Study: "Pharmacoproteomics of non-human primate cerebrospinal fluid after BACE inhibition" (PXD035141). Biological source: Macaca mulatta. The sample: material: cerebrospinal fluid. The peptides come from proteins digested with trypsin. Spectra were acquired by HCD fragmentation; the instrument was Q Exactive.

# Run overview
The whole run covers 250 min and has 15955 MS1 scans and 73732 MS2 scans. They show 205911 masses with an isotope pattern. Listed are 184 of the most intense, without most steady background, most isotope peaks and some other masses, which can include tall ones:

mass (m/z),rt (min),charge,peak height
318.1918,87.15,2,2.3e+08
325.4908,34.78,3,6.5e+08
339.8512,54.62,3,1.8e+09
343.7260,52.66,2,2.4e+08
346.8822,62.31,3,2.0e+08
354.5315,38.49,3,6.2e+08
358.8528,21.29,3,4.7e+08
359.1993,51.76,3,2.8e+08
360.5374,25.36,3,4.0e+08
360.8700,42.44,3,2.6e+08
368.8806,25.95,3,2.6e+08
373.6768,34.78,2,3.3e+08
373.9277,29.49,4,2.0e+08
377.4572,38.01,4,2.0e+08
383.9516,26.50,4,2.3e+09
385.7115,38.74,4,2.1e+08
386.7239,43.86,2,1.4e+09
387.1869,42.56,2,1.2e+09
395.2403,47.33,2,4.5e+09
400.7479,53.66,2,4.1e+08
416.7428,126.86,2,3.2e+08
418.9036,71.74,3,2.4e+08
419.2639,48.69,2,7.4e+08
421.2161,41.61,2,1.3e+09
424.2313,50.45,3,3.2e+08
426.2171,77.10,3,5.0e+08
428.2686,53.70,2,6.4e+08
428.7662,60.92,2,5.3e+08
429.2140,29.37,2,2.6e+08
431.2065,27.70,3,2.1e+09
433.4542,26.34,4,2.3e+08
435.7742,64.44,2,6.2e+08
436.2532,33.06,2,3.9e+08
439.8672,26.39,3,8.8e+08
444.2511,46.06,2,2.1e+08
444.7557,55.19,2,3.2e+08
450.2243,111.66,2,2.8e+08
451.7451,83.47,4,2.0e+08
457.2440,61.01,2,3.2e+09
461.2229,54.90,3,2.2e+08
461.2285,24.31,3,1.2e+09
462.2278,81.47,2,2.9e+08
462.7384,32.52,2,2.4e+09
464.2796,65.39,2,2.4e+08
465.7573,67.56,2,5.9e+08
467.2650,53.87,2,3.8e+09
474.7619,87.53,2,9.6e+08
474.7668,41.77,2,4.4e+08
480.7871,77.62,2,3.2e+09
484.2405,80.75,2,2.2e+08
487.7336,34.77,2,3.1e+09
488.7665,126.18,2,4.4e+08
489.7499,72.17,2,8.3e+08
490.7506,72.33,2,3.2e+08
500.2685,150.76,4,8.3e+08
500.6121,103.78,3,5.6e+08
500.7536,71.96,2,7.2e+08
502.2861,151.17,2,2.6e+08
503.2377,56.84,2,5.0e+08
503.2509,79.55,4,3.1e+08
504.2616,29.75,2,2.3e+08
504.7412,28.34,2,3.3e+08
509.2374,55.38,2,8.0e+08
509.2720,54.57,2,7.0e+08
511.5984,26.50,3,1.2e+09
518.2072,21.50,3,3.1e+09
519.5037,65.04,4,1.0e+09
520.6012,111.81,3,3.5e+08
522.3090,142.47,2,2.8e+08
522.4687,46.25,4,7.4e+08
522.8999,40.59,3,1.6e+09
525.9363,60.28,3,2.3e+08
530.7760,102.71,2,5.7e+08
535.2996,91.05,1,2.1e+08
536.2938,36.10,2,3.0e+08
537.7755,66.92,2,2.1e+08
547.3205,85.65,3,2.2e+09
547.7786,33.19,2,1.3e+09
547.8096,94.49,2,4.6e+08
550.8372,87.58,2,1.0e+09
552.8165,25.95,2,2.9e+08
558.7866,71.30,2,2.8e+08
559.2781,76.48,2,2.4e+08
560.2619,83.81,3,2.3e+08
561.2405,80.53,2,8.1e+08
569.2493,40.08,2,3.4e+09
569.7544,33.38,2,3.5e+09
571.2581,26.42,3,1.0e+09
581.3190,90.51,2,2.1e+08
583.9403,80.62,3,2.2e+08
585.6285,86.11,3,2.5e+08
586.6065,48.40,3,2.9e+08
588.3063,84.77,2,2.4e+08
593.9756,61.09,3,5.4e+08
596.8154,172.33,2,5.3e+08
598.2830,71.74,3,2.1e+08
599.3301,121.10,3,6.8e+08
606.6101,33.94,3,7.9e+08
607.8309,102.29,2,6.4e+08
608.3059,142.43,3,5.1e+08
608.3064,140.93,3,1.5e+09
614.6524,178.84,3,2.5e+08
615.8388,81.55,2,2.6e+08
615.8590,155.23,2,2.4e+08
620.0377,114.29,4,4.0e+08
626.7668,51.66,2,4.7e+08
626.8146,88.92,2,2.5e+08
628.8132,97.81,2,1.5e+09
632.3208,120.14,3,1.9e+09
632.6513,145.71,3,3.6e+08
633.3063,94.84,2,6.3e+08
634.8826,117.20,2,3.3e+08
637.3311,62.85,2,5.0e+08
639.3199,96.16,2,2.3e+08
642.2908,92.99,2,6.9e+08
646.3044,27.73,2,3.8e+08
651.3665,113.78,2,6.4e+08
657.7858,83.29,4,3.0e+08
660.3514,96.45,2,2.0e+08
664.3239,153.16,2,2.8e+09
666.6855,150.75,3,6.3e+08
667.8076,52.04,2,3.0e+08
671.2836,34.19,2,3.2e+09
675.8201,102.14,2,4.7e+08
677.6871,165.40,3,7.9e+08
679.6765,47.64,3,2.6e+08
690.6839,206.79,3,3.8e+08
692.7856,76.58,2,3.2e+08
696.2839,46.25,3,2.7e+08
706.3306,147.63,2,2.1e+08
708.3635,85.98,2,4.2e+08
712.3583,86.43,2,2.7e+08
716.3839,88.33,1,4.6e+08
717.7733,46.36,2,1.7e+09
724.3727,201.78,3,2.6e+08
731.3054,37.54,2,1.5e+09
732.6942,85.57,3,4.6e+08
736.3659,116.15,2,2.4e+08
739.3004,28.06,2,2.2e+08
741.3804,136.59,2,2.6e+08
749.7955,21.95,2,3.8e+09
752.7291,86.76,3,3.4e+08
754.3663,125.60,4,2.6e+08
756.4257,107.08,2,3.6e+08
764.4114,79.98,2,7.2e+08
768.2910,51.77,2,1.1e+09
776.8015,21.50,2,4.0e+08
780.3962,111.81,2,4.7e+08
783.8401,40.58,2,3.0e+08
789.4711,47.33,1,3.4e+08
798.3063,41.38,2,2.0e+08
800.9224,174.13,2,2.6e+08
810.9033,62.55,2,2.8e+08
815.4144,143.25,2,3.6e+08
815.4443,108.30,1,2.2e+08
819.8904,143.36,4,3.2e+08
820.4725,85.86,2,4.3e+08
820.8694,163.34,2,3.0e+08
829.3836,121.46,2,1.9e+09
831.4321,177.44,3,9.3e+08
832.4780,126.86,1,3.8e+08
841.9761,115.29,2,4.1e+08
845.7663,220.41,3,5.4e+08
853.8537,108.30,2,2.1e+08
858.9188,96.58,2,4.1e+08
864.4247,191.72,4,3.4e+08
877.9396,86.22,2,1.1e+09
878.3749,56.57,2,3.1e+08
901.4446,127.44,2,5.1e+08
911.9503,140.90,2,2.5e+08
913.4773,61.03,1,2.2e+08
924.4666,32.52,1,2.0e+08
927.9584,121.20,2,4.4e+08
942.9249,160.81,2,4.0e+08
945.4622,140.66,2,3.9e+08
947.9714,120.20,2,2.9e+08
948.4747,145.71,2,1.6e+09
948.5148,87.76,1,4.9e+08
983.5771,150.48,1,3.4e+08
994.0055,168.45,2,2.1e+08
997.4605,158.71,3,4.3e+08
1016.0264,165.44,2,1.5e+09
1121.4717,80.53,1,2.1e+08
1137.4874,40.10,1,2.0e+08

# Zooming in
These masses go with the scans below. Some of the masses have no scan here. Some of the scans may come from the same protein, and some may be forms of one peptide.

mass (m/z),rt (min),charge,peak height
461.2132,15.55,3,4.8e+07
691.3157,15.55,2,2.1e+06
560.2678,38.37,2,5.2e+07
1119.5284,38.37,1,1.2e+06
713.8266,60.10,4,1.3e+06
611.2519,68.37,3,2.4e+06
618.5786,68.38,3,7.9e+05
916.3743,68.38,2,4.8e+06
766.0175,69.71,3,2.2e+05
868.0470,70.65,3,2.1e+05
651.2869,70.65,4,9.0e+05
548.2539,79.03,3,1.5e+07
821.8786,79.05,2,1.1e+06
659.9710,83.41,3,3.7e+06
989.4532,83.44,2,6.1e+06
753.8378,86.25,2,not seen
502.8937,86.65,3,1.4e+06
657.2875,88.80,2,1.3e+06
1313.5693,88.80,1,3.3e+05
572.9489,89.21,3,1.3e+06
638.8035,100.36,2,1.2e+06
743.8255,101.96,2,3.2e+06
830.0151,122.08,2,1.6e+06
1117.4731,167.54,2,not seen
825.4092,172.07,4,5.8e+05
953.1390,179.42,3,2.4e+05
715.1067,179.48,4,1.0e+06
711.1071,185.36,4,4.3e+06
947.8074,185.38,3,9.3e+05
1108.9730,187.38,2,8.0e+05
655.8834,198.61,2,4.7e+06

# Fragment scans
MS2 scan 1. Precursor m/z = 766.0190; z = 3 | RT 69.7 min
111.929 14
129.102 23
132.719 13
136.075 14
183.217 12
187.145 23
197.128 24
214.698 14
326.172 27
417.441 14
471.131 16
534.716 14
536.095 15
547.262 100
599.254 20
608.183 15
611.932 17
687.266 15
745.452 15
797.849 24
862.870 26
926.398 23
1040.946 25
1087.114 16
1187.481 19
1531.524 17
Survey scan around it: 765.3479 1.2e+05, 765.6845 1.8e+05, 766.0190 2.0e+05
Sequences that fit:
1. ITEVQEEQEDPYLNDRC(+57.02)R picked at isotope +2	0.60
Protein: Fibulin-1 (FBLN1, F6PLV7), if the peptide is right
Peak annotations:
- 136.075: immonium Y
- 187.145: a2+
- 197.128: b2-H2O+
- 326.172: b3-H2O+
- 547.262: y8++
- 797.849: y12++
- 926.398: y14++

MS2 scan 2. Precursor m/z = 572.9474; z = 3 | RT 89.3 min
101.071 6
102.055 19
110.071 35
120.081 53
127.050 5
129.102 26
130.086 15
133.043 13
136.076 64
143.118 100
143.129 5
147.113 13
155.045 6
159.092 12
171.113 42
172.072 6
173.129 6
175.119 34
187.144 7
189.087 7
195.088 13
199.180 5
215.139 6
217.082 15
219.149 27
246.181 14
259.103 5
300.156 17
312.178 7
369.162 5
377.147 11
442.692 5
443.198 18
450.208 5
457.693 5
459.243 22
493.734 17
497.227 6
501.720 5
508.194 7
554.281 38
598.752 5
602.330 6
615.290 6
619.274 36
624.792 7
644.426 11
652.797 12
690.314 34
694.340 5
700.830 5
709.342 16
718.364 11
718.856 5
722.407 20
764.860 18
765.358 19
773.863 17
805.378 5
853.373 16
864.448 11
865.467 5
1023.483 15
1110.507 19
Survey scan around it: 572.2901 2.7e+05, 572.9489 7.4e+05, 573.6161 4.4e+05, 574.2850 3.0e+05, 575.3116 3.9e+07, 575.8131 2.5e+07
Sequences that fit:
1. GLELGHSGLYAC(+57.02)FHR	0.99
Protein: Ciliary neurotrophic factor receptor subunit alpha (EGK_07601, G7NFL5)
Peak annotations:
- 102.055: immonium E
- 110.071: immonium H
- 120.081: immonium F
- 133.043: immonium C(cam)
- 136.076: immonium Y
- 143.118: a2+
- 171.113: b2+
- 175.119: y1+
- 195.088: GH internal
- 300.156: b3+
- 312.178: y2+
- 459.243: y3+
- 615.290: y10-H2O++
- 619.274: y4+
- 652.797: y11++
- 690.314: y5+
- 694.340: b7+
- 700.830: y12-NH3++
- 709.342: y12++
- 764.860: y13-H2O++
- 765.358: y13-NH3++
- 773.863: y13++
- 853.373: y6+
- 864.448: b9+
- 1023.483: y8+
- 1110.507: y9+

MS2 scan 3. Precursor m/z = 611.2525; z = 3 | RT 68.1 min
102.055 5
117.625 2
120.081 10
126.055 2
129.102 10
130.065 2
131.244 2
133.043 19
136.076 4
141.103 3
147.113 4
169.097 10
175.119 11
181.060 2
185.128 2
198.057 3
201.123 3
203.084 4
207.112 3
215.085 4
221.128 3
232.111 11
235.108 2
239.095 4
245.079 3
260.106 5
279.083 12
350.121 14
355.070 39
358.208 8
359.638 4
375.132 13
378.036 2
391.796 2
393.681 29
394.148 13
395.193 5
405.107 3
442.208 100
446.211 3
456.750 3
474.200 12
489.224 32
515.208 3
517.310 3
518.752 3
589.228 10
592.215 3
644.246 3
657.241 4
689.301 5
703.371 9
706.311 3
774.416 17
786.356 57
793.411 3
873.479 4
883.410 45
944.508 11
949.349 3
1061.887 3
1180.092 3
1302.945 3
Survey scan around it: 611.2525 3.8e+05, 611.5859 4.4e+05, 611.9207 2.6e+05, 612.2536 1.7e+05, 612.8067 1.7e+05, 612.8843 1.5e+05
Sequences that fit:
1. C(+57.02)VDVDEC(+57.02)APPAEPC(+57.02)GR	0.99
Protein: Fibulin-1 (FBLN1, F6PLV7)
Peak annotations:
- 102.055: immonium E
- 133.043: a1+
- 141.103: AP-CO internal
- 169.097: AP internal
- 175.119: y1+
- 232.111: a2+
- 260.106: b2+
- 375.132: b3+
- 393.681: y7++
- 395.193: PPAE internal
- 405.107: DEC(+57.02) internal
- 442.208: y8++
- 474.200: b4+
- 489.224: y4+
- 589.228: b5+
- 689.301: y6+
- 786.356: y7+
- 883.410: y8+

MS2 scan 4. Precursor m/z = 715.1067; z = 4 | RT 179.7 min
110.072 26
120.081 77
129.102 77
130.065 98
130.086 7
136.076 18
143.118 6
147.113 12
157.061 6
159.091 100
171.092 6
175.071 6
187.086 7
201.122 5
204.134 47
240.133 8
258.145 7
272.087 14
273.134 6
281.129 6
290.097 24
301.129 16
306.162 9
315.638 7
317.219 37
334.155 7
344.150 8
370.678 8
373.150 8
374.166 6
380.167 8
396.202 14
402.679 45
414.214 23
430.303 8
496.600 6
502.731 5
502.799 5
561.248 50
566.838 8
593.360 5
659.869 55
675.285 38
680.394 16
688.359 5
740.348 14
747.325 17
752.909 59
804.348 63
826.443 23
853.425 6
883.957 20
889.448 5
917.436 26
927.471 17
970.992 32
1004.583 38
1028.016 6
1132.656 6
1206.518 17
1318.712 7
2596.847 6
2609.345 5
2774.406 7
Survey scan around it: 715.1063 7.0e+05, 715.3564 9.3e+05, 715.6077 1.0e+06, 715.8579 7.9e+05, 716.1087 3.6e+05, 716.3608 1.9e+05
Sequences that fit:
1. HYLM(+15.99)WGLSSDFWGEKPNLSYIIGK	0.99
Protein: Complement C3 (C3, H9EXI6)
Peak annotations:
- 110.072: immonium H
- 120.081: immonium F
- 129.102: y1-H2O+
- 130.086: y1-NH3+
- 136.076: immonium Y
- 147.113: y1+
- 157.061: SS-H2O internal
- 159.091: immonium W
- 175.071: SS internal
- 201.122: LS internal
- 204.134: y2+
- 240.133: EK-H2O internal
- 258.145: EK internal
- 272.087: SSD-H2O internal
- 273.134: a2+
- 281.129: b4++
- 290.097: SSD internal
- 301.129: b2+
- 306.162: FW-CO internal
- 317.219: y3+
- 334.155: FW internal
- 373.150: WGE internal
- 374.166: b5++
- 396.202: b3-H2O+
- 402.679: b6++
- 414.214: b3+
- 430.303: y4+
- 502.731: b8++
- 502.799: y9++
- 561.248: b4+
- 566.838: y10++
- 593.360: y5+
- 659.869: y12++
- 680.394: y6+
- 740.348: b6-CH4SO+
- 747.325: b5+
- 752.909: y13++
- 804.348: b6+
- 826.443: y14++
- 883.957: y15++
- 917.436: b7+
- 927.471: y16++
- 970.992: y17++
- 1004.583: y9+
- 1132.656: y10+
- 1206.518: b10+
- 1318.712: y12+

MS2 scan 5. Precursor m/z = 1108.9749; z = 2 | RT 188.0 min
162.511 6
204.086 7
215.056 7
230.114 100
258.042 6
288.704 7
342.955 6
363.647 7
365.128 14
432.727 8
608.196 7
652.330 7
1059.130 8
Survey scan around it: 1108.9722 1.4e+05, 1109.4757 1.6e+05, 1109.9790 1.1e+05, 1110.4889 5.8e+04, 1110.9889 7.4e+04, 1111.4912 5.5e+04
Sequences that fit:
1. QC(+57.02)QDLGTFTENMVVFGC(+57.02)PN	0.60
Protein: Complement C3 (C3, H9EXI6), if the peptide is right
Peak annotations:
- 230.114: y2+
- 365.128: FGC(+57.02) internal

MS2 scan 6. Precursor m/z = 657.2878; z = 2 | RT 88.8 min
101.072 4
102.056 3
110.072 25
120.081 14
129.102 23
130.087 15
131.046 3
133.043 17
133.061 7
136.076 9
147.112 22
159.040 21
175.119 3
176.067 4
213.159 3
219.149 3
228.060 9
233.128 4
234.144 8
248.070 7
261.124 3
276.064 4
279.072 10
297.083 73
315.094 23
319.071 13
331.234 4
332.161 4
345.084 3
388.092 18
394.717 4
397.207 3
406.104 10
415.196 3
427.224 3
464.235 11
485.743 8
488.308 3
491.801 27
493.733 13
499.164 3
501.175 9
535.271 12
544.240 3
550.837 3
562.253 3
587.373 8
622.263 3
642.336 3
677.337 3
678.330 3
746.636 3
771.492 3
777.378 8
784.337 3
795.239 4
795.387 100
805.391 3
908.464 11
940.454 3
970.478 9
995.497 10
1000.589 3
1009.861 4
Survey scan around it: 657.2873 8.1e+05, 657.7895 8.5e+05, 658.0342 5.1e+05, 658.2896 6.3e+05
Sequences that fit:
1. (+43.01)-DC(+57.02)SLPYATESK	0.90
Protein: Fibulin-1 (FBLN1, F6PLV7)
Peak annotations:
- 102.056: immonium E
- 129.102: y1-H2O+
- 130.087: y1-NH3+
- 131.046: a1+
- 133.043: immonium C(cam)
- 136.076: immonium Y
- 147.112: y1+
- 159.040: b1+
- 233.128: PY-CO internal
- 234.144: y2+
- 248.070: C(+57.02)S internal
- 261.124: PY internal
- 319.071: b2+
- 332.161: PYA internal
- 388.092: b3-H2O+
- 406.104: b3+
- 464.235: y4+
- 501.175: b4-H2O+
- 535.271: y5+
- 562.253: PYATE internal
- 777.378: y7-H2O+
- 795.387: y7+
- 908.464: y8+
- 995.497: y9+

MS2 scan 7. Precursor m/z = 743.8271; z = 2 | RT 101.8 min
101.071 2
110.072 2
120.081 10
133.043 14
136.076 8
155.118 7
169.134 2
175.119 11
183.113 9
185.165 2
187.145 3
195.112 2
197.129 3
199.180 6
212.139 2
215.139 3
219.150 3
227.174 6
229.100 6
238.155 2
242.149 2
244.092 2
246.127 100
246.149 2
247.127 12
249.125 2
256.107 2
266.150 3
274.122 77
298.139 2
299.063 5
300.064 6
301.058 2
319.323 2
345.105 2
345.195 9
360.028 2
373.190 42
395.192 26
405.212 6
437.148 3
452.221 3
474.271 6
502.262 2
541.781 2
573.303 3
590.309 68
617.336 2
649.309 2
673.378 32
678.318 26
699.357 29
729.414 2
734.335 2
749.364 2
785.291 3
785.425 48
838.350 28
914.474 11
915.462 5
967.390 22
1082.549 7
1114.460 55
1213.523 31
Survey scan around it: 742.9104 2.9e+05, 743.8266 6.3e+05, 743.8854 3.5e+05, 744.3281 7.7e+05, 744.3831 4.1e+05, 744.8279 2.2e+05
Sequences that fit:
1. C(+57.02)LVFEC(+57.02)PENYR	0.99
Protein: Fibulin-1 (FBLN1, F6PLV7)
Peak annotations:
- 120.081: immonium F
- 133.043: a1+
- 136.076: immonium Y
- 175.119: y1+
- 244.092: EN internal
- 246.127: a2+
- 256.107: b2-H2O+
- 274.122: b2+
- 345.195: a3+
- 373.190: b3+
- 437.148: FEC(+57.02) internal
- 452.221: y3+
- 678.318: y5+
- 838.350: y6+
- 967.390: y7+
- 1114.460: y8+
- 1213.523: y9+

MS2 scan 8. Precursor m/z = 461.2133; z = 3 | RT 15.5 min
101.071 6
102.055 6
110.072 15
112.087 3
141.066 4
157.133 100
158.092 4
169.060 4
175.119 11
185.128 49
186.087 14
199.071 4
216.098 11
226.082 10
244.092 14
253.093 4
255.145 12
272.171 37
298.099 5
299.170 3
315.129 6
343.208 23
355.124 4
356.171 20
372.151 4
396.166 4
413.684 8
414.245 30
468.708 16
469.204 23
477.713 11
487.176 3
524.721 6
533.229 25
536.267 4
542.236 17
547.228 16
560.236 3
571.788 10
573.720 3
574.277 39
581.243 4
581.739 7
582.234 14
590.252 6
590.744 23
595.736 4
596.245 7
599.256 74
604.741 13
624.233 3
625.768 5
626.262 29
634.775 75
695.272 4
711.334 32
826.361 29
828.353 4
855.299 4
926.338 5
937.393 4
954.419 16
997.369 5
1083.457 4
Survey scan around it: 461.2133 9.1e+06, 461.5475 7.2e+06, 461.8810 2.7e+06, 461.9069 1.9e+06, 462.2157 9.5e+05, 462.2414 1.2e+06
Sequences that fit:
1. LANEQDHC(+57.02)AAPR	0.99
Protein: Fibulin-1 (FBLN1, F6PLV7)
Peak annotations:
- 101.071: immonium Q
- 102.055: immonium E
- 110.072: immonium H
- 112.087: immonium R-NH3
- 157.133: a2+
- 158.092: y1-NH3+
- 175.119: y1+
- 185.128: b2+
- 186.087: AN internal
- 216.098: NE-CO internal
- 226.082: NE-H2O internal
- 244.092: NE internal
- 253.093: DH internal
- 255.145: y2-NH3+
- 272.171: y2+
- 298.099: HC(+57.02) internal
- 299.170: b3+
- 315.129: ANE internal
- 343.208: y3+
- 356.171: y6++
- 372.151: NEQ internal
- 396.166: b7-NH3++
- 413.684: y7++
- 414.245: y4+
- 468.708: y8-H2O++
- 469.204: y8-NH3++
- 477.713: y8++
- 487.176: NEQD internal
- 533.229: y9-H2O++
- 542.236: y9++
- 574.277: y5+
- 590.252: y10-H2O++
- 590.744: y10-NH3++
- 599.256: y10++
- 625.768: y11-H2O++
- 626.262: y11-NH3++
- 634.775: y11++
- 711.334: y6+
- 826.361: y7+
- 937.393: y8-NH3+
- 954.419: y8+
- 1083.457: y9+

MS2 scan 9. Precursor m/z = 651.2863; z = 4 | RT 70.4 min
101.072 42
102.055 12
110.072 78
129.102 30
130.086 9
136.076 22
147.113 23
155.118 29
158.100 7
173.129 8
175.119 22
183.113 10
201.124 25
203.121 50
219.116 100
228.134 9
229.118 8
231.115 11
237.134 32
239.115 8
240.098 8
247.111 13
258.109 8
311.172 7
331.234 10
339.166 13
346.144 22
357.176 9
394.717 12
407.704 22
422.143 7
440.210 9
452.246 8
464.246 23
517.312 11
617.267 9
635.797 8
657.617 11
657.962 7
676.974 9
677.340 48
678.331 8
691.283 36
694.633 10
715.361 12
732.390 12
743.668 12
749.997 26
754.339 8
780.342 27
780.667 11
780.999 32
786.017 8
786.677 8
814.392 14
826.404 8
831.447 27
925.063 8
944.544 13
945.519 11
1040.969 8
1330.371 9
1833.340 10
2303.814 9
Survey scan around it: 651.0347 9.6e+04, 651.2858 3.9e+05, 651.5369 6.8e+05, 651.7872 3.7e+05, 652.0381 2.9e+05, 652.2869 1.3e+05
Sequences that fit:
1. M(+15.99)VQEQC(+57.02)C(+57.02)HSQLEELHC(+57.02)ATGIR	0.90
Protein: Fibulin-1 (FBLN1, F6PLV7)
Peak annotations:
- 101.072: immonium Q
- 102.055: immonium E
- 110.072: immonium H
- 175.119: y1+
- 183.113: b2-CH4SO+
- 219.116: a2+
- 247.111: b2+
- 311.172: b3-CH4SO+
- 339.166: VQE-H2O internal
- 357.176: VQE internal
- 407.704: y7++
- 464.246: y8++
- 517.312: y5+
- 657.617: y16+++
- 677.340: y6+
- 786.017: y19+++
- 814.392: y7+
- 1040.969: y17-H2O++

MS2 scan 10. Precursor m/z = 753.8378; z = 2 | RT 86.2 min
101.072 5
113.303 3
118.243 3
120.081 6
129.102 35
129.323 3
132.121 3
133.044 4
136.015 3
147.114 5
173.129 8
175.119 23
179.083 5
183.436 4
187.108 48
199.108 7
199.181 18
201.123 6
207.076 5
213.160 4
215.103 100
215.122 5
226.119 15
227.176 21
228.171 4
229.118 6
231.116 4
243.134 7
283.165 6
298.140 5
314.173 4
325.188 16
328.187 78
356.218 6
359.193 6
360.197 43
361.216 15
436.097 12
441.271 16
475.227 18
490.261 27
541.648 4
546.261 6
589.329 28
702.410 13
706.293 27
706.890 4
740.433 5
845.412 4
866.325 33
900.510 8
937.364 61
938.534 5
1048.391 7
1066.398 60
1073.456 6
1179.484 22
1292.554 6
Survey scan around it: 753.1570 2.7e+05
Sequences that fit:
1. DVLLEAC(+57.02)C(+57.02)ADGQR	0.99
Protein: Fibulin-1 (FBLN1, F6PLV7)
Peak annotations:
- 101.072: immonium Q
- 133.044: immonium C(cam)
- 175.119: y1+
- 187.108: a2+
- 199.181: LL-CO internal
- 213.160: VL internal
- 215.103: b2+
- 227.176: LL internal
- 243.134: LE internal
- 314.173: LEA internal
- 328.187: b3+
- 356.218: LLE internal
- 360.197: y3+
- 441.271: b4+
- 475.227: y4+
- 546.261: y5+
- 706.293: y6+
- 866.325: y7+
- 937.364: y8+
- 1048.391: y9-H2O+
- 1066.398: y9+
- 1179.484: y10+
- 1292.554: y11+

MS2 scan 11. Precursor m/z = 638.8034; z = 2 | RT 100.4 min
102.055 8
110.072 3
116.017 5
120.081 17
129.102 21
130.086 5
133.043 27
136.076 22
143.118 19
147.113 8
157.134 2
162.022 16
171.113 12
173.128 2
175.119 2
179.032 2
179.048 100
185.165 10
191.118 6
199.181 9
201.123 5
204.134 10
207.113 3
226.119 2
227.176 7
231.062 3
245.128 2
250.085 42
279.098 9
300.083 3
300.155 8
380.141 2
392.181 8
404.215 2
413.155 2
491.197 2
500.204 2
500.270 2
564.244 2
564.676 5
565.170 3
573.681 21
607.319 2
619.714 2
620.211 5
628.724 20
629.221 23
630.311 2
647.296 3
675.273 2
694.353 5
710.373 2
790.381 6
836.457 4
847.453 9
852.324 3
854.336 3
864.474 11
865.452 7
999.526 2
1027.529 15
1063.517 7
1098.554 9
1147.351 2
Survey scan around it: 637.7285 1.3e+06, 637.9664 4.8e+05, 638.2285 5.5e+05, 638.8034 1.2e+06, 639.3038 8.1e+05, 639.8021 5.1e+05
Relative to scan 2, the neutral mass is about 440.23 Da lighter. Recurring here: scan 2's b2+, b3+ and b7+. Shifted by that mass: that scan's y4+ to 179.048 (y1+ here), y5+ to 250.085 (y2+ here).
Sequences that fit:
1. GLELGHSGLYAC(+57.02)	0.99
Protein: Ciliary neurotrophic factor receptor subunit alpha (EGK_07601, G7NFL5)
Peak annotations:
- 102.055: immonium E
- 110.072: immonium H
- 133.043: immonium C(cam)
- 136.076: immonium Y
- 143.118: a2+
- 171.113: b2+
- 179.048: y1+
- 250.085: y2+
- 300.155: b3+
- 607.319: b6+
- 694.353: b7+
- 999.526: a10+
- 1027.529: b10+
- 1098.554: b11+

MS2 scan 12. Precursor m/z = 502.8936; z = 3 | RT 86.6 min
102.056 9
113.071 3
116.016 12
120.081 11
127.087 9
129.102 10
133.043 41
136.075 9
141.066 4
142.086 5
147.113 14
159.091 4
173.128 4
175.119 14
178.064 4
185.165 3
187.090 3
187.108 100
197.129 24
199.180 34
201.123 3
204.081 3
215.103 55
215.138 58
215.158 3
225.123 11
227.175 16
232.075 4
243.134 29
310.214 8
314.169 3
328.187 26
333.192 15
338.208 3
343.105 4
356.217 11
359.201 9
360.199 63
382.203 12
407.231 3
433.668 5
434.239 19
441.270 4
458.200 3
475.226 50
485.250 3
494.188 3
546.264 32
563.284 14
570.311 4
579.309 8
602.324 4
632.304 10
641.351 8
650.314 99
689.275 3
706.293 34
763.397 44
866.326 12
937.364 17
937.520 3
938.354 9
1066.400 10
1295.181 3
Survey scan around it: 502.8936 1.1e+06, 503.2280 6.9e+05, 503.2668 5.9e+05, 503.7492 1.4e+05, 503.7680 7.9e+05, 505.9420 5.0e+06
Same neutral mass as scan 10, in a different charge state and at about the same time. Recurring here: scan 10's y1+, y3+, y4+, y5+, y6+, y7+, y8+ and y9+.
Sequences that fit:
1. DVLLEAC(+57.02)C(+57.02)ADGQR	0.99
Protein: Fibulin-1 (FBLN1, F6PLV7)
Peak annotations:
- 102.056: immonium E
- 133.043: immonium C(cam)
- 175.119: y1+
- 187.108: a2+
- 199.180: LL-CO internal
- 204.081: AC(+57.02)-CO internal
- 215.103: b2+
- 215.138: LE-CO internal
- 225.123: LE-H2O internal
- 227.175: LL internal
- 232.075: AC(+57.02) internal
- 243.134: LE internal
- 314.169: LEA internal
- 328.187: b3+
- 338.208: LLE-H2O internal
- 356.217: LLE internal
- 360.199: y3+
- 433.668: y7++
- 441.270: b4+
- 458.200: y4-NH3+
- 475.226: y4+
- 546.264: y5+
- 570.311: b5+
- 641.351: b6+
- 706.293: y6+
- 866.326: y7+
- 937.364: y8+
- 1066.400: y9+

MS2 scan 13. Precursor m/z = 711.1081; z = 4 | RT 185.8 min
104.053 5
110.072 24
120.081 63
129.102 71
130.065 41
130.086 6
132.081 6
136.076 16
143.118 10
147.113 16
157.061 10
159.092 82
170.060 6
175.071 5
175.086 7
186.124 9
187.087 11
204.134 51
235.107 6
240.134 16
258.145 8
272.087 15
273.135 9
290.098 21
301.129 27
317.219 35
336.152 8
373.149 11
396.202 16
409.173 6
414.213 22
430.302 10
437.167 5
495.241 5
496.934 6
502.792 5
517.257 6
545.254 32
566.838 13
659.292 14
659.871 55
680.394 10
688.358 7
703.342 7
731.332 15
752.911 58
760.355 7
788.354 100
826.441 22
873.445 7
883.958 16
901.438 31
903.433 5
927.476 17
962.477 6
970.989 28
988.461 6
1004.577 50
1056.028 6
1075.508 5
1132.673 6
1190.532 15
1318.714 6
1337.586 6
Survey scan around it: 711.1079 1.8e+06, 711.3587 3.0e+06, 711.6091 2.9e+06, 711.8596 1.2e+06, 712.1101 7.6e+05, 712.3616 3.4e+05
Relative to scan 4, the neutral mass is about 15.99 Da lighter. Recurring here: that scan's y10+, y10++, y12++, y13++, y14++, y15++, y16++ and y17++. Moved by the same mass: that scan's b4+ to 545.254, b5+ to 731.332, b6+ to 788.354, b7+ to 901.438, b10+ to 1190.532.
Sequences that fit:
1. HYLMWGLSSDFWGEKPNLSYIIGK	0.99
Protein: Complement C3 (C3, H9EXI6)
Peak annotations:
- 104.053: immonium M
- 110.072: immonium H
- 120.081: immonium F
- 129.102: y1-H2O+
- 130.086: y1-NH3+
- 136.076: immonium Y
- 147.113: y1+
- 157.061: SS-H2O internal
- 159.092: immonium W
- 175.071: SS internal
- 186.124: y2-H2O+
- 204.134: y2+
- 240.134: EK-H2O internal
- 258.145: EK internal
- 272.087: SSD-H2O internal
- 290.098: SSD internal
- 301.129: b2+
- 317.219: y3+
- 373.149: WGE internal
- 396.202: b3-H2O+
- 414.213: b3+
- 430.302: y4+
- 437.167: SSDF internal
- 502.792: y9++
- 517.257: a4+
- 545.254: b4+
- 566.838: y10++
- 659.871: y12++
- 680.394: y6+
- 703.342: a5+
- 731.332: b5+
- 752.911: y13++
- 760.355: a6+
- 788.354: b6+
- 826.441: y14++
- 873.445: a7+
- 883.958: y15++
- 901.438: b7+
- 927.476: y16++
- 962.477: y17-NH3++
- 970.989: y17++
- 988.461: b8+
- 1004.577: y9+
- 1075.508: b9+
- 1132.673: y10+
- 1190.532: b10+
- 1337.586: b11+

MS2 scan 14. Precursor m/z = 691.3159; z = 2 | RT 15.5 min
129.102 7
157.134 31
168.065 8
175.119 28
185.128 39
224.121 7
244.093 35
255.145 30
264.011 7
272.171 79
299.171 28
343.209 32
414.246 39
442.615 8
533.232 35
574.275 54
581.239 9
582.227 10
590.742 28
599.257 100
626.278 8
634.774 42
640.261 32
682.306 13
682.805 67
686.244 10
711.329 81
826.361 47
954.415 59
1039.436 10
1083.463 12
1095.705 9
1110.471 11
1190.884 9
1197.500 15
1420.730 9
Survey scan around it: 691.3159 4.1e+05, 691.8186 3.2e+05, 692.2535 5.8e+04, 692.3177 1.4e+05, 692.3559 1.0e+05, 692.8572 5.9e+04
Same neutral mass as scan 8, at another charge and at about the same time. The peaks in common include scan 8's y4+, y5+, y6+, y7+, y8+, y9+, y10++ and y11++.
Sequences that fit:
1. LANEQDHC(+57.02)AAPR	0.99
Protein: Fibulin-1 (FBLN1, F6PLV7)
Peak annotations:
- 157.134: a2+
- 175.119: y1+
- 185.128: b2+
- 244.093: NE internal
- 255.145: y2-NH3+
- 272.171: y2+
- 299.171: b3+
- 343.209: y3+
- 414.246: y4+
- 533.232: y9-H2O++
- 574.275: y5+
- 590.742: y10-NH3++
- 599.257: y10++
- 634.774: y11++
- 682.306: parent-H2O++
- 682.805: parent-NH3++
- 711.329: y6+
- 826.361: y7+
- 954.415: y8+
- 1083.463: y9+
- 1110.471: b10+
- 1197.500: y10+

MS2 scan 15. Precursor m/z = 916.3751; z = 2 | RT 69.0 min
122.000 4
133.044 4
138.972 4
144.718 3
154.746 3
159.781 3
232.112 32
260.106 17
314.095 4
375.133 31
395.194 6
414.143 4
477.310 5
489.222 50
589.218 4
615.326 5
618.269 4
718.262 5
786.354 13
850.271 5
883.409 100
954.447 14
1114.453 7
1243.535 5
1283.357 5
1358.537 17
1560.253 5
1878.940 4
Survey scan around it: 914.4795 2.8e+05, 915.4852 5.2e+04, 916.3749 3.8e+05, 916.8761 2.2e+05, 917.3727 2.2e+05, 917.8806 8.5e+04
Same neutral mass as scan 3, at another charge. Shared peaks include scan 3's b2+, b3+, b5+, y4+, y7+ and y8+.
Sequences that fit:
1. C(+57.02)VDVDEC(+57.02)APPAEPC(+57.02)GR	0.99
Protein: Fibulin-1 (FBLN1, F6PLV7)
Peak annotations:
- 133.044: a1+
- 232.112: a2+
- 260.106: b2+
- 375.133: b3+
- 395.194: PPAE internal
- 489.222: y4+
- 589.218: b5+
- 618.269: y5+
- 718.262: b6+
- 786.354: y7+
- 883.409: y8+
- 954.447: y9+
- 1243.535: y11+
- 1358.537: y12+

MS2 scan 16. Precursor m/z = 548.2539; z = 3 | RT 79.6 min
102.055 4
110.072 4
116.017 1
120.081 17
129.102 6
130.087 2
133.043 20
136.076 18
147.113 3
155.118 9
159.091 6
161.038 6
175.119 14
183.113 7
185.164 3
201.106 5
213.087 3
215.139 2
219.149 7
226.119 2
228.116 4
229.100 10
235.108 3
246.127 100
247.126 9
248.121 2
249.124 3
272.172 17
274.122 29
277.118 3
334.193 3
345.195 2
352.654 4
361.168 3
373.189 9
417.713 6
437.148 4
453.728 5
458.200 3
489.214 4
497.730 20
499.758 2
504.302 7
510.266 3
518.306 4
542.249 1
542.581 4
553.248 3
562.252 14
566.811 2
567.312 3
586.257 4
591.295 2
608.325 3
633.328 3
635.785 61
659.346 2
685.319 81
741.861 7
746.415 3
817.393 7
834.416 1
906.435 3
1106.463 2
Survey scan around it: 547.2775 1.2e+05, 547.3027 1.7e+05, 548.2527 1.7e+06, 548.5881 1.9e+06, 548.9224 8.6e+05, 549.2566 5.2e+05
Compared with scan 7, the neutral mass is about 156.10 Da heavier. The peaks in common include scan 7's b2+, b3+ and y1+. Shifted by that mass: scan 7's y3+ to 608.325 (y4+ here), y5+ to 834.416 (y6+ here).
Sequences that fit:
1. C(+57.02)LVFEC(+57.02)PENYRR	0.99
Protein: Fibulin-1 (FBLN1, F6PLV7)
Peak annotations:
- 102.055: immonium E
- 120.081: immonium F
- 133.043: a1+
- 136.076: immonium Y
- 175.119: y1+
- 246.127: a2+
- 249.124: FE-CO internal
- 274.122: b2+
- 277.118: FE internal
- 345.195: a3+
- 373.189: b3+
- 417.713: y6++
- 437.148: FEC(+57.02) internal
- 489.214: y7-NH3++
- 497.730: y7++
- 542.249: parent-H2O+++
- 542.581: parent-NH3+++
- 553.248: y8-H2O++
- 562.252: y8++
- 591.295: y4-NH3+
- 608.325: y4+
- 635.785: y9++
- 685.319: y10++
- 741.861: y11++
- 817.393: y6-NH3+
- 834.416: y6+
- 1106.463: y8-NH3+

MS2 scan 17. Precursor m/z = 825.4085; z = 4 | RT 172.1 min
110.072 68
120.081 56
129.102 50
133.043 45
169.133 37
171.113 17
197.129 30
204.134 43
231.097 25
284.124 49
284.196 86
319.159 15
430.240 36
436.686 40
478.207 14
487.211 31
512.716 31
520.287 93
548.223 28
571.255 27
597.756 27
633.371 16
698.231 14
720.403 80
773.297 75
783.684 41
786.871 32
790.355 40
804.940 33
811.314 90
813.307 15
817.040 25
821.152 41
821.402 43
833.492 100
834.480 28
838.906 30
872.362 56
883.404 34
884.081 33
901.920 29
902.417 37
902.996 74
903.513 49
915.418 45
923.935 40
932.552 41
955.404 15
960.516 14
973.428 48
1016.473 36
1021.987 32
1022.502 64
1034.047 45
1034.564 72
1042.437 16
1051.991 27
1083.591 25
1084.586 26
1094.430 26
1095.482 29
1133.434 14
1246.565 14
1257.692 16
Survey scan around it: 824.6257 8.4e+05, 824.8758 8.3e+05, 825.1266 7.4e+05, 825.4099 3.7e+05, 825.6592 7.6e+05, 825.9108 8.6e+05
Sequences that fit:
1. (+43.01)-SC(+57.02)RPNDVTC(+57.02)VFDPVHTISHTVISLPTFR	0.60
Protein: Fibulin-1 (FBLN1, F6PLV7), if the peptide is right
Peak annotations:
- 110.072: immonium H
- 120.081: immonium F
- 133.043: immonium C(cam)
- 436.686: b7++
- 478.207: b8-H2O++
- 487.211: b8++
- 520.287: y4+
- 633.371: y5+
- 720.403: y6+
- 773.297: b6+
- 804.940: y14++
- 821.152: parent-NH3++++
- 821.402: parent-NH3++++ iso1
- 833.492: y7+
- 872.362: b7+
- 902.996: y16++
- 932.552: y8+
- 955.404: b8-H2O+
- 960.516: y17++
- 1034.047: y18++
- 1083.591: y19++
- 1133.434: b9+
- 1257.692: y11+

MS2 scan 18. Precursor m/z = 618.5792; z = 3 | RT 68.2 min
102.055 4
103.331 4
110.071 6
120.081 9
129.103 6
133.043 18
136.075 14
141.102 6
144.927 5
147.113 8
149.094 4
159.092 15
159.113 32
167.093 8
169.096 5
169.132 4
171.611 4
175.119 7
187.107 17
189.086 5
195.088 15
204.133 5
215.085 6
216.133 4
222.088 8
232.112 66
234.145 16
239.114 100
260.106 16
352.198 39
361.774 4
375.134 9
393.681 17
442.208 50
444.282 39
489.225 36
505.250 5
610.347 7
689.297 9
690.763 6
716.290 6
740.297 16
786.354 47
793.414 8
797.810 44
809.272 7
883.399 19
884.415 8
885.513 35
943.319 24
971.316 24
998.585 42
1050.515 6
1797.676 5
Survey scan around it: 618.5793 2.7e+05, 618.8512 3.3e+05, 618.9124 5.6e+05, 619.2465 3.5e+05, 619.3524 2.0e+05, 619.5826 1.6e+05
Compared with scan 3, this peptide measures about 21.98 Da heavier. Recurring here: scan 3's b3+, y1+, y4+, y6+, y7+, y7++, y8+ and y8++.
Sequences that fit:
1. C(+57.02)VDVDEC(+57.02)APPAEPC(+57.02)GR and a sodium ion in place of a proton (+21.982 Da), position not fixed by the fragments	0.90
Protein: Fibulin-1 (FBLN1, F6PLV7)
Peak annotations:
- 102.055: immonium E
- 133.043: a1+
- 141.102: AP-CO internal
- 169.096: AP internal
- 175.119: y1+
- 232.112: a2+
- 260.106: b2+
- 375.134: b3+
- 393.681: y7++
- 442.208: y8++
- 489.225: y4+
- 689.297: y6+
- 690.763: y12++
- 740.297: y13++
- 786.354: y7+
- 797.810: y14++
- 883.399: y8+
- 943.319: a8+
- 971.316: b8+

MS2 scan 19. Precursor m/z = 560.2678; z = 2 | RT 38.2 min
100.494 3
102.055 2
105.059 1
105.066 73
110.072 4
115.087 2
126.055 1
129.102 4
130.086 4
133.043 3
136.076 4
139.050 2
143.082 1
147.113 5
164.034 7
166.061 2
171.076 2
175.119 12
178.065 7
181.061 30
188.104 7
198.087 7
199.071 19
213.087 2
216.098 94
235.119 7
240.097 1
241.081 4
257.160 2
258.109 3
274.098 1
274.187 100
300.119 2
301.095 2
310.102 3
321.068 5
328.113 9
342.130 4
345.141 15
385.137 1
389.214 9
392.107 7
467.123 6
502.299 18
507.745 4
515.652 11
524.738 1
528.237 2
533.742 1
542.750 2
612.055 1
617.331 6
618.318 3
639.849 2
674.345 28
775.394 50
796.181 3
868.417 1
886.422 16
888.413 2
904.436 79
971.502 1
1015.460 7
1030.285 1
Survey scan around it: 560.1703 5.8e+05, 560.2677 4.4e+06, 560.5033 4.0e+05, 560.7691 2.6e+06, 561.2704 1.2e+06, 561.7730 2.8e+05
Sequences that fit:
1. SQETGDLDVR	0.99
Protein: Fibulin-1 (FBLN1, F6PLV7)
Peak annotations:
- 102.055: immonium E
- 175.119: y1+
- 188.104: a2+
- 198.087: b2-H2O+
- 199.071: b2-NH3+
- 216.098: b2+
- 240.097: QE-H2O internal
- 257.160: y2-NH3+
- 258.109: QE internal
- 274.187: y2+
- 328.113: b3-NH3+
- 345.141: b3+
- 389.214: y3+
- 502.299: y4+
- 507.745: y9-H2O++
- 617.331: y5+
- 674.345: y6+
- 775.394: y7+
- 886.422: y8-H2O+
- 904.436: y8+
- 1015.460: y9-NH3+

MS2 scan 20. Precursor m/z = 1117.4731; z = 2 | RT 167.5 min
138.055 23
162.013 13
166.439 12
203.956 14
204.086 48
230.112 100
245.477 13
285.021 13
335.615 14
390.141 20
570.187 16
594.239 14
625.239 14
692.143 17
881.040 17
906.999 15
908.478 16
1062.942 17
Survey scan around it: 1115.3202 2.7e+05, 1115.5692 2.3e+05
Sequences that fit:
1. QC(+57.02)QDLGTFTENM(+15.99)VVFGC(+57.02)PN picked at isotope +1	0.60
Protein: Complement C3 (C3, H9EXI6), if the peptide is right
Peak annotations:
- 230.112: y2+
- 390.141: y3+
- 594.239: y5+

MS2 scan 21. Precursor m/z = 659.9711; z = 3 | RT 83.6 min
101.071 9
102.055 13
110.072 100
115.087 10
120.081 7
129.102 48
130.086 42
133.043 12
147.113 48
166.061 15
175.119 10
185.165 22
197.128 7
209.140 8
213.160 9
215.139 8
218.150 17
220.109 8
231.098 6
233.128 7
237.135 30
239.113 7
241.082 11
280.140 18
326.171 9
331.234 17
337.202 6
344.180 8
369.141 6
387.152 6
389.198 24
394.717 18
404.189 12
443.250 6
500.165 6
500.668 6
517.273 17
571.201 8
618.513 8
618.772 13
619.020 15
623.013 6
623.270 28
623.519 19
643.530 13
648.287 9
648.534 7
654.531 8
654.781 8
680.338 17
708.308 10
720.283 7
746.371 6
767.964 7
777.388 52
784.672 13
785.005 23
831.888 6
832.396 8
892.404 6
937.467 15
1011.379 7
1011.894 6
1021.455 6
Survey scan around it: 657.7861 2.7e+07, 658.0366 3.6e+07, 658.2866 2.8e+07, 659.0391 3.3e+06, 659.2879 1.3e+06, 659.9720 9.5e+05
Sequences that fit:
1. ITEVQEEQEDPYLNDR	0.99
Protein: Fibulin-1 (FBLN1, F6PLV7)
Peak annotations:
- 101.071: immonium Q
- 102.055: immonium E
- 175.119: y1+
- 197.128: b2-H2O+
- 215.139: b2+
- 326.171: b3-H2O+
- 344.180: b3+
- 389.198: y6++
- 404.189: y3+
- 443.250: b4+
- 517.273: y4+
- 680.338: y5+
- 777.388: y6+
- 1021.455: y8+

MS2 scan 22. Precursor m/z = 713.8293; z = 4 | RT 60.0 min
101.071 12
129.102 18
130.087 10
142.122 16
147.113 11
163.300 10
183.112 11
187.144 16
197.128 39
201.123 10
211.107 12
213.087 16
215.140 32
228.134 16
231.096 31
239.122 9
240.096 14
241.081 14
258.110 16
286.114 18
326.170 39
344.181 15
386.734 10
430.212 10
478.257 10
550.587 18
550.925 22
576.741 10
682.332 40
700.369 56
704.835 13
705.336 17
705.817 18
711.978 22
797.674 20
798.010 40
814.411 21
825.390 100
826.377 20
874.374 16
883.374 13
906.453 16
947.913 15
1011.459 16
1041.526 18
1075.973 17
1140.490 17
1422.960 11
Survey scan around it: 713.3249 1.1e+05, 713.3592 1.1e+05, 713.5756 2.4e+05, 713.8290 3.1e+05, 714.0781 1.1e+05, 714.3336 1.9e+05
Sequences that fit:
1. ITEVQEEQEDPYLNDRC(+57.02)RGGGPC(+57.02)K picked at isotope +2	0.90
Protein: Fibulin-1 (FBLN1, F6PLV7)
Peak annotations:
- 101.071: immonium Q
- 129.102: y1-H2O+
- 130.087: y1-NH3+
- 147.113: y1+
- 187.144: a2+
- 197.128: b2-H2O+
- 215.140: b2+
- 326.170: b3-H2O+
- 344.181: b3+
- 550.587: y14+++
- 550.925: y14+++ iso1
- 682.332: b6-H2O+
- 825.390: y14++
- 874.374: y8-NH3+
- 1011.459: y17++
- 1075.973: y18++
- 1140.490: y19++

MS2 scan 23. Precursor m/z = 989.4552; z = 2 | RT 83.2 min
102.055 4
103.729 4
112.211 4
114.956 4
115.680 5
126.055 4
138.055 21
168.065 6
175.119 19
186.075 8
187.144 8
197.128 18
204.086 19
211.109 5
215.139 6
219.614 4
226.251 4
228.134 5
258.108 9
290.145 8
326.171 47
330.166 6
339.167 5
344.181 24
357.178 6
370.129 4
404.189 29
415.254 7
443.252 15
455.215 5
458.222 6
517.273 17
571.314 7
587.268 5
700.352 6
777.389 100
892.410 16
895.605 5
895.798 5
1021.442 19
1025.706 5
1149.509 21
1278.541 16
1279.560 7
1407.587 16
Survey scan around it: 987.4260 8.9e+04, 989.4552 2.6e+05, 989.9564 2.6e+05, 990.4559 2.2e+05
Same neutral mass as scan 21, at another charge and at about the same time. The peaks in common include scan 21's b2+, b3+, b4+, y1+, y3+, y4+, y6+ and y8+.
Sequences that fit:
1. ITEVQEEQEDPYLNDR	0.99
Protein: Fibulin-1 (FBLN1, F6PLV7)
Peak annotations:
- 102.055: immonium E
- 175.119: y1+
- 187.144: a2+
- 197.128: b2-H2O+
- 215.139: b2+
- 228.134: VQ internal
- 258.108: QE internal
- 290.145: y2+
- 326.171: b3-H2O+
- 330.166: TEV internal
- 339.167: EVQ-H2O internal
- 344.181: b3+
- 357.178: EVQ internal
- 404.189: y3+
- 415.254: a4+
- 443.252: b4+
- 458.222: TEVQ internal
- 517.273: y4+
- 571.314: b5+
- 700.352: b6+
- 777.389: y6+
- 892.410: y7+
- 1021.442: y8+
- 1149.509: y9+
- 1278.541: y10+
- 1407.587: y11+

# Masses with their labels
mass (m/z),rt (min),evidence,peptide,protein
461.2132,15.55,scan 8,LANEQDHC(+57.02)AAPR,FBLN1
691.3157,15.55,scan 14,LANEQDHC(+57.02)AAPR,FBLN1
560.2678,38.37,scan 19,SQETGDLDVR,FBLN1
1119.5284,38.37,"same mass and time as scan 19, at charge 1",SQETGDLDVR,FBLN1
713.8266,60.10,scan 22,ITEVQEEQEDPYLNDRC(+57.02)RGGGPC(+57.02)K picked at isotope +2,FBLN1
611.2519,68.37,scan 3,C(+57.02)VDVDEC(+57.02)APPAEPC(+57.02)GR,FBLN1
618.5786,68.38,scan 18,C(+57.02)VDVDEC(+57.02)APPAEPC(+57.02)GR with a sodium ion in place of a proton (+21.982 Da) (unlocalised),FBLN1
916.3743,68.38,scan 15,C(+57.02)VDVDEC(+57.02)APPAEPC(+57.02)GR,FBLN1
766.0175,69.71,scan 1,ITEVQEEQEDPYLNDRC(+57.02)R picked at isotope +2 (uncertain),"FBLN1, if the peptide is right"
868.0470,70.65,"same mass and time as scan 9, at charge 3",M(+15.99)VQEQC(+57.02)C(+57.02)HSQLEELHC(+57.02)ATGIR,FBLN1
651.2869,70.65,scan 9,M(+15.99)VQEQC(+57.02)C(+57.02)HSQLEELHC(+57.02)ATGIR,FBLN1
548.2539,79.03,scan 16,C(+57.02)LVFEC(+57.02)PENYRR,FBLN1
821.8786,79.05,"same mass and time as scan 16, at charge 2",C(+57.02)LVFEC(+57.02)PENYRR,FBLN1
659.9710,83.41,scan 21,ITEVQEEQEDPYLNDR,FBLN1
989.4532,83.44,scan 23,ITEVQEEQEDPYLNDR,FBLN1
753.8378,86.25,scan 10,DVLLEAC(+57.02)C(+57.02)ADGQR,FBLN1
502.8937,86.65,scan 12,DVLLEAC(+57.02)C(+57.02)ADGQR,FBLN1
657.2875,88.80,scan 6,(+43.01)-DC(+57.02)SLPYATESK,FBLN1
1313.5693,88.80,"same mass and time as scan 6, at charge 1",(+43.01)-DC(+57.02)SLPYATESK,FBLN1
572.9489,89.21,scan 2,GLELGHSGLYAC(+57.02)FHR,Ciliary neurotrophic factor receptor subunit alpha (G7NFL5)
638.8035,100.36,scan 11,GLELGHSGLYAC(+57.02),Ciliary neurotrophic factor receptor subunit alpha (G7NFL5)
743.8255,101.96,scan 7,C(+57.02)LVFEC(+57.02)PENYR,FBLN1
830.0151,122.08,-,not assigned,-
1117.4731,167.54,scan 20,QC(+57.02)QDLGTFTENM(+15.99)VVFGC(+57.02)PN picked at isotope +1 (uncertain),"Complement C3 (H9EXI6), if the peptide is right"
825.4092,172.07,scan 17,(+43.01)-SC(+57.02)RPNDVTC(+57.02)VFDPVHTISHTVISLPTFR (uncertain),"FBLN1, if the peptide is right"
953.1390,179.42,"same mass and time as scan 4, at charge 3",HYLM(+15.99)WGLSSDFWGEKPNLSYIIGK,Complement C3 (H9EXI6)
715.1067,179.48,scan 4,HYLM(+15.99)WGLSSDFWGEKPNLSYIIGK,Complement C3 (H9EXI6)
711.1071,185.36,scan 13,HYLMWGLSSDFWGEKPNLSYIIGK,Complement C3 (H9EXI6)
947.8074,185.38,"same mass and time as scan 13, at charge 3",HYLMWGLSSDFWGEKPNLSYIIGK,Complement C3 (H9EXI6)
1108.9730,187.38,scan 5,QC(+57.02)QDLGTFTENMVVFGC(+57.02)PN (uncertain),"Complement C3 (H9EXI6), if the peptide is right"
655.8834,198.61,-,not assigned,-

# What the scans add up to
- Scans 2 and 11: 2 peptides of Ciliary neurotrophic factor receptor subunit alpha (EGK_07601, G7NFL5). These scans cover residues 78-92 of its 373 residues.
- Scans 3, 6, 7, 8, 9, 10, 12, 14, 15, 16, 18, 19, 21, 22 and 23: 10 peptides of Fibulin-1 (FBLN1, F6PLV7). These scans cover residues 30-42, 49-59, 63-95, 147-156, 164-187, 354-369 and 551-562 of its 703 residues. Scans 1 and 17 may belong here too.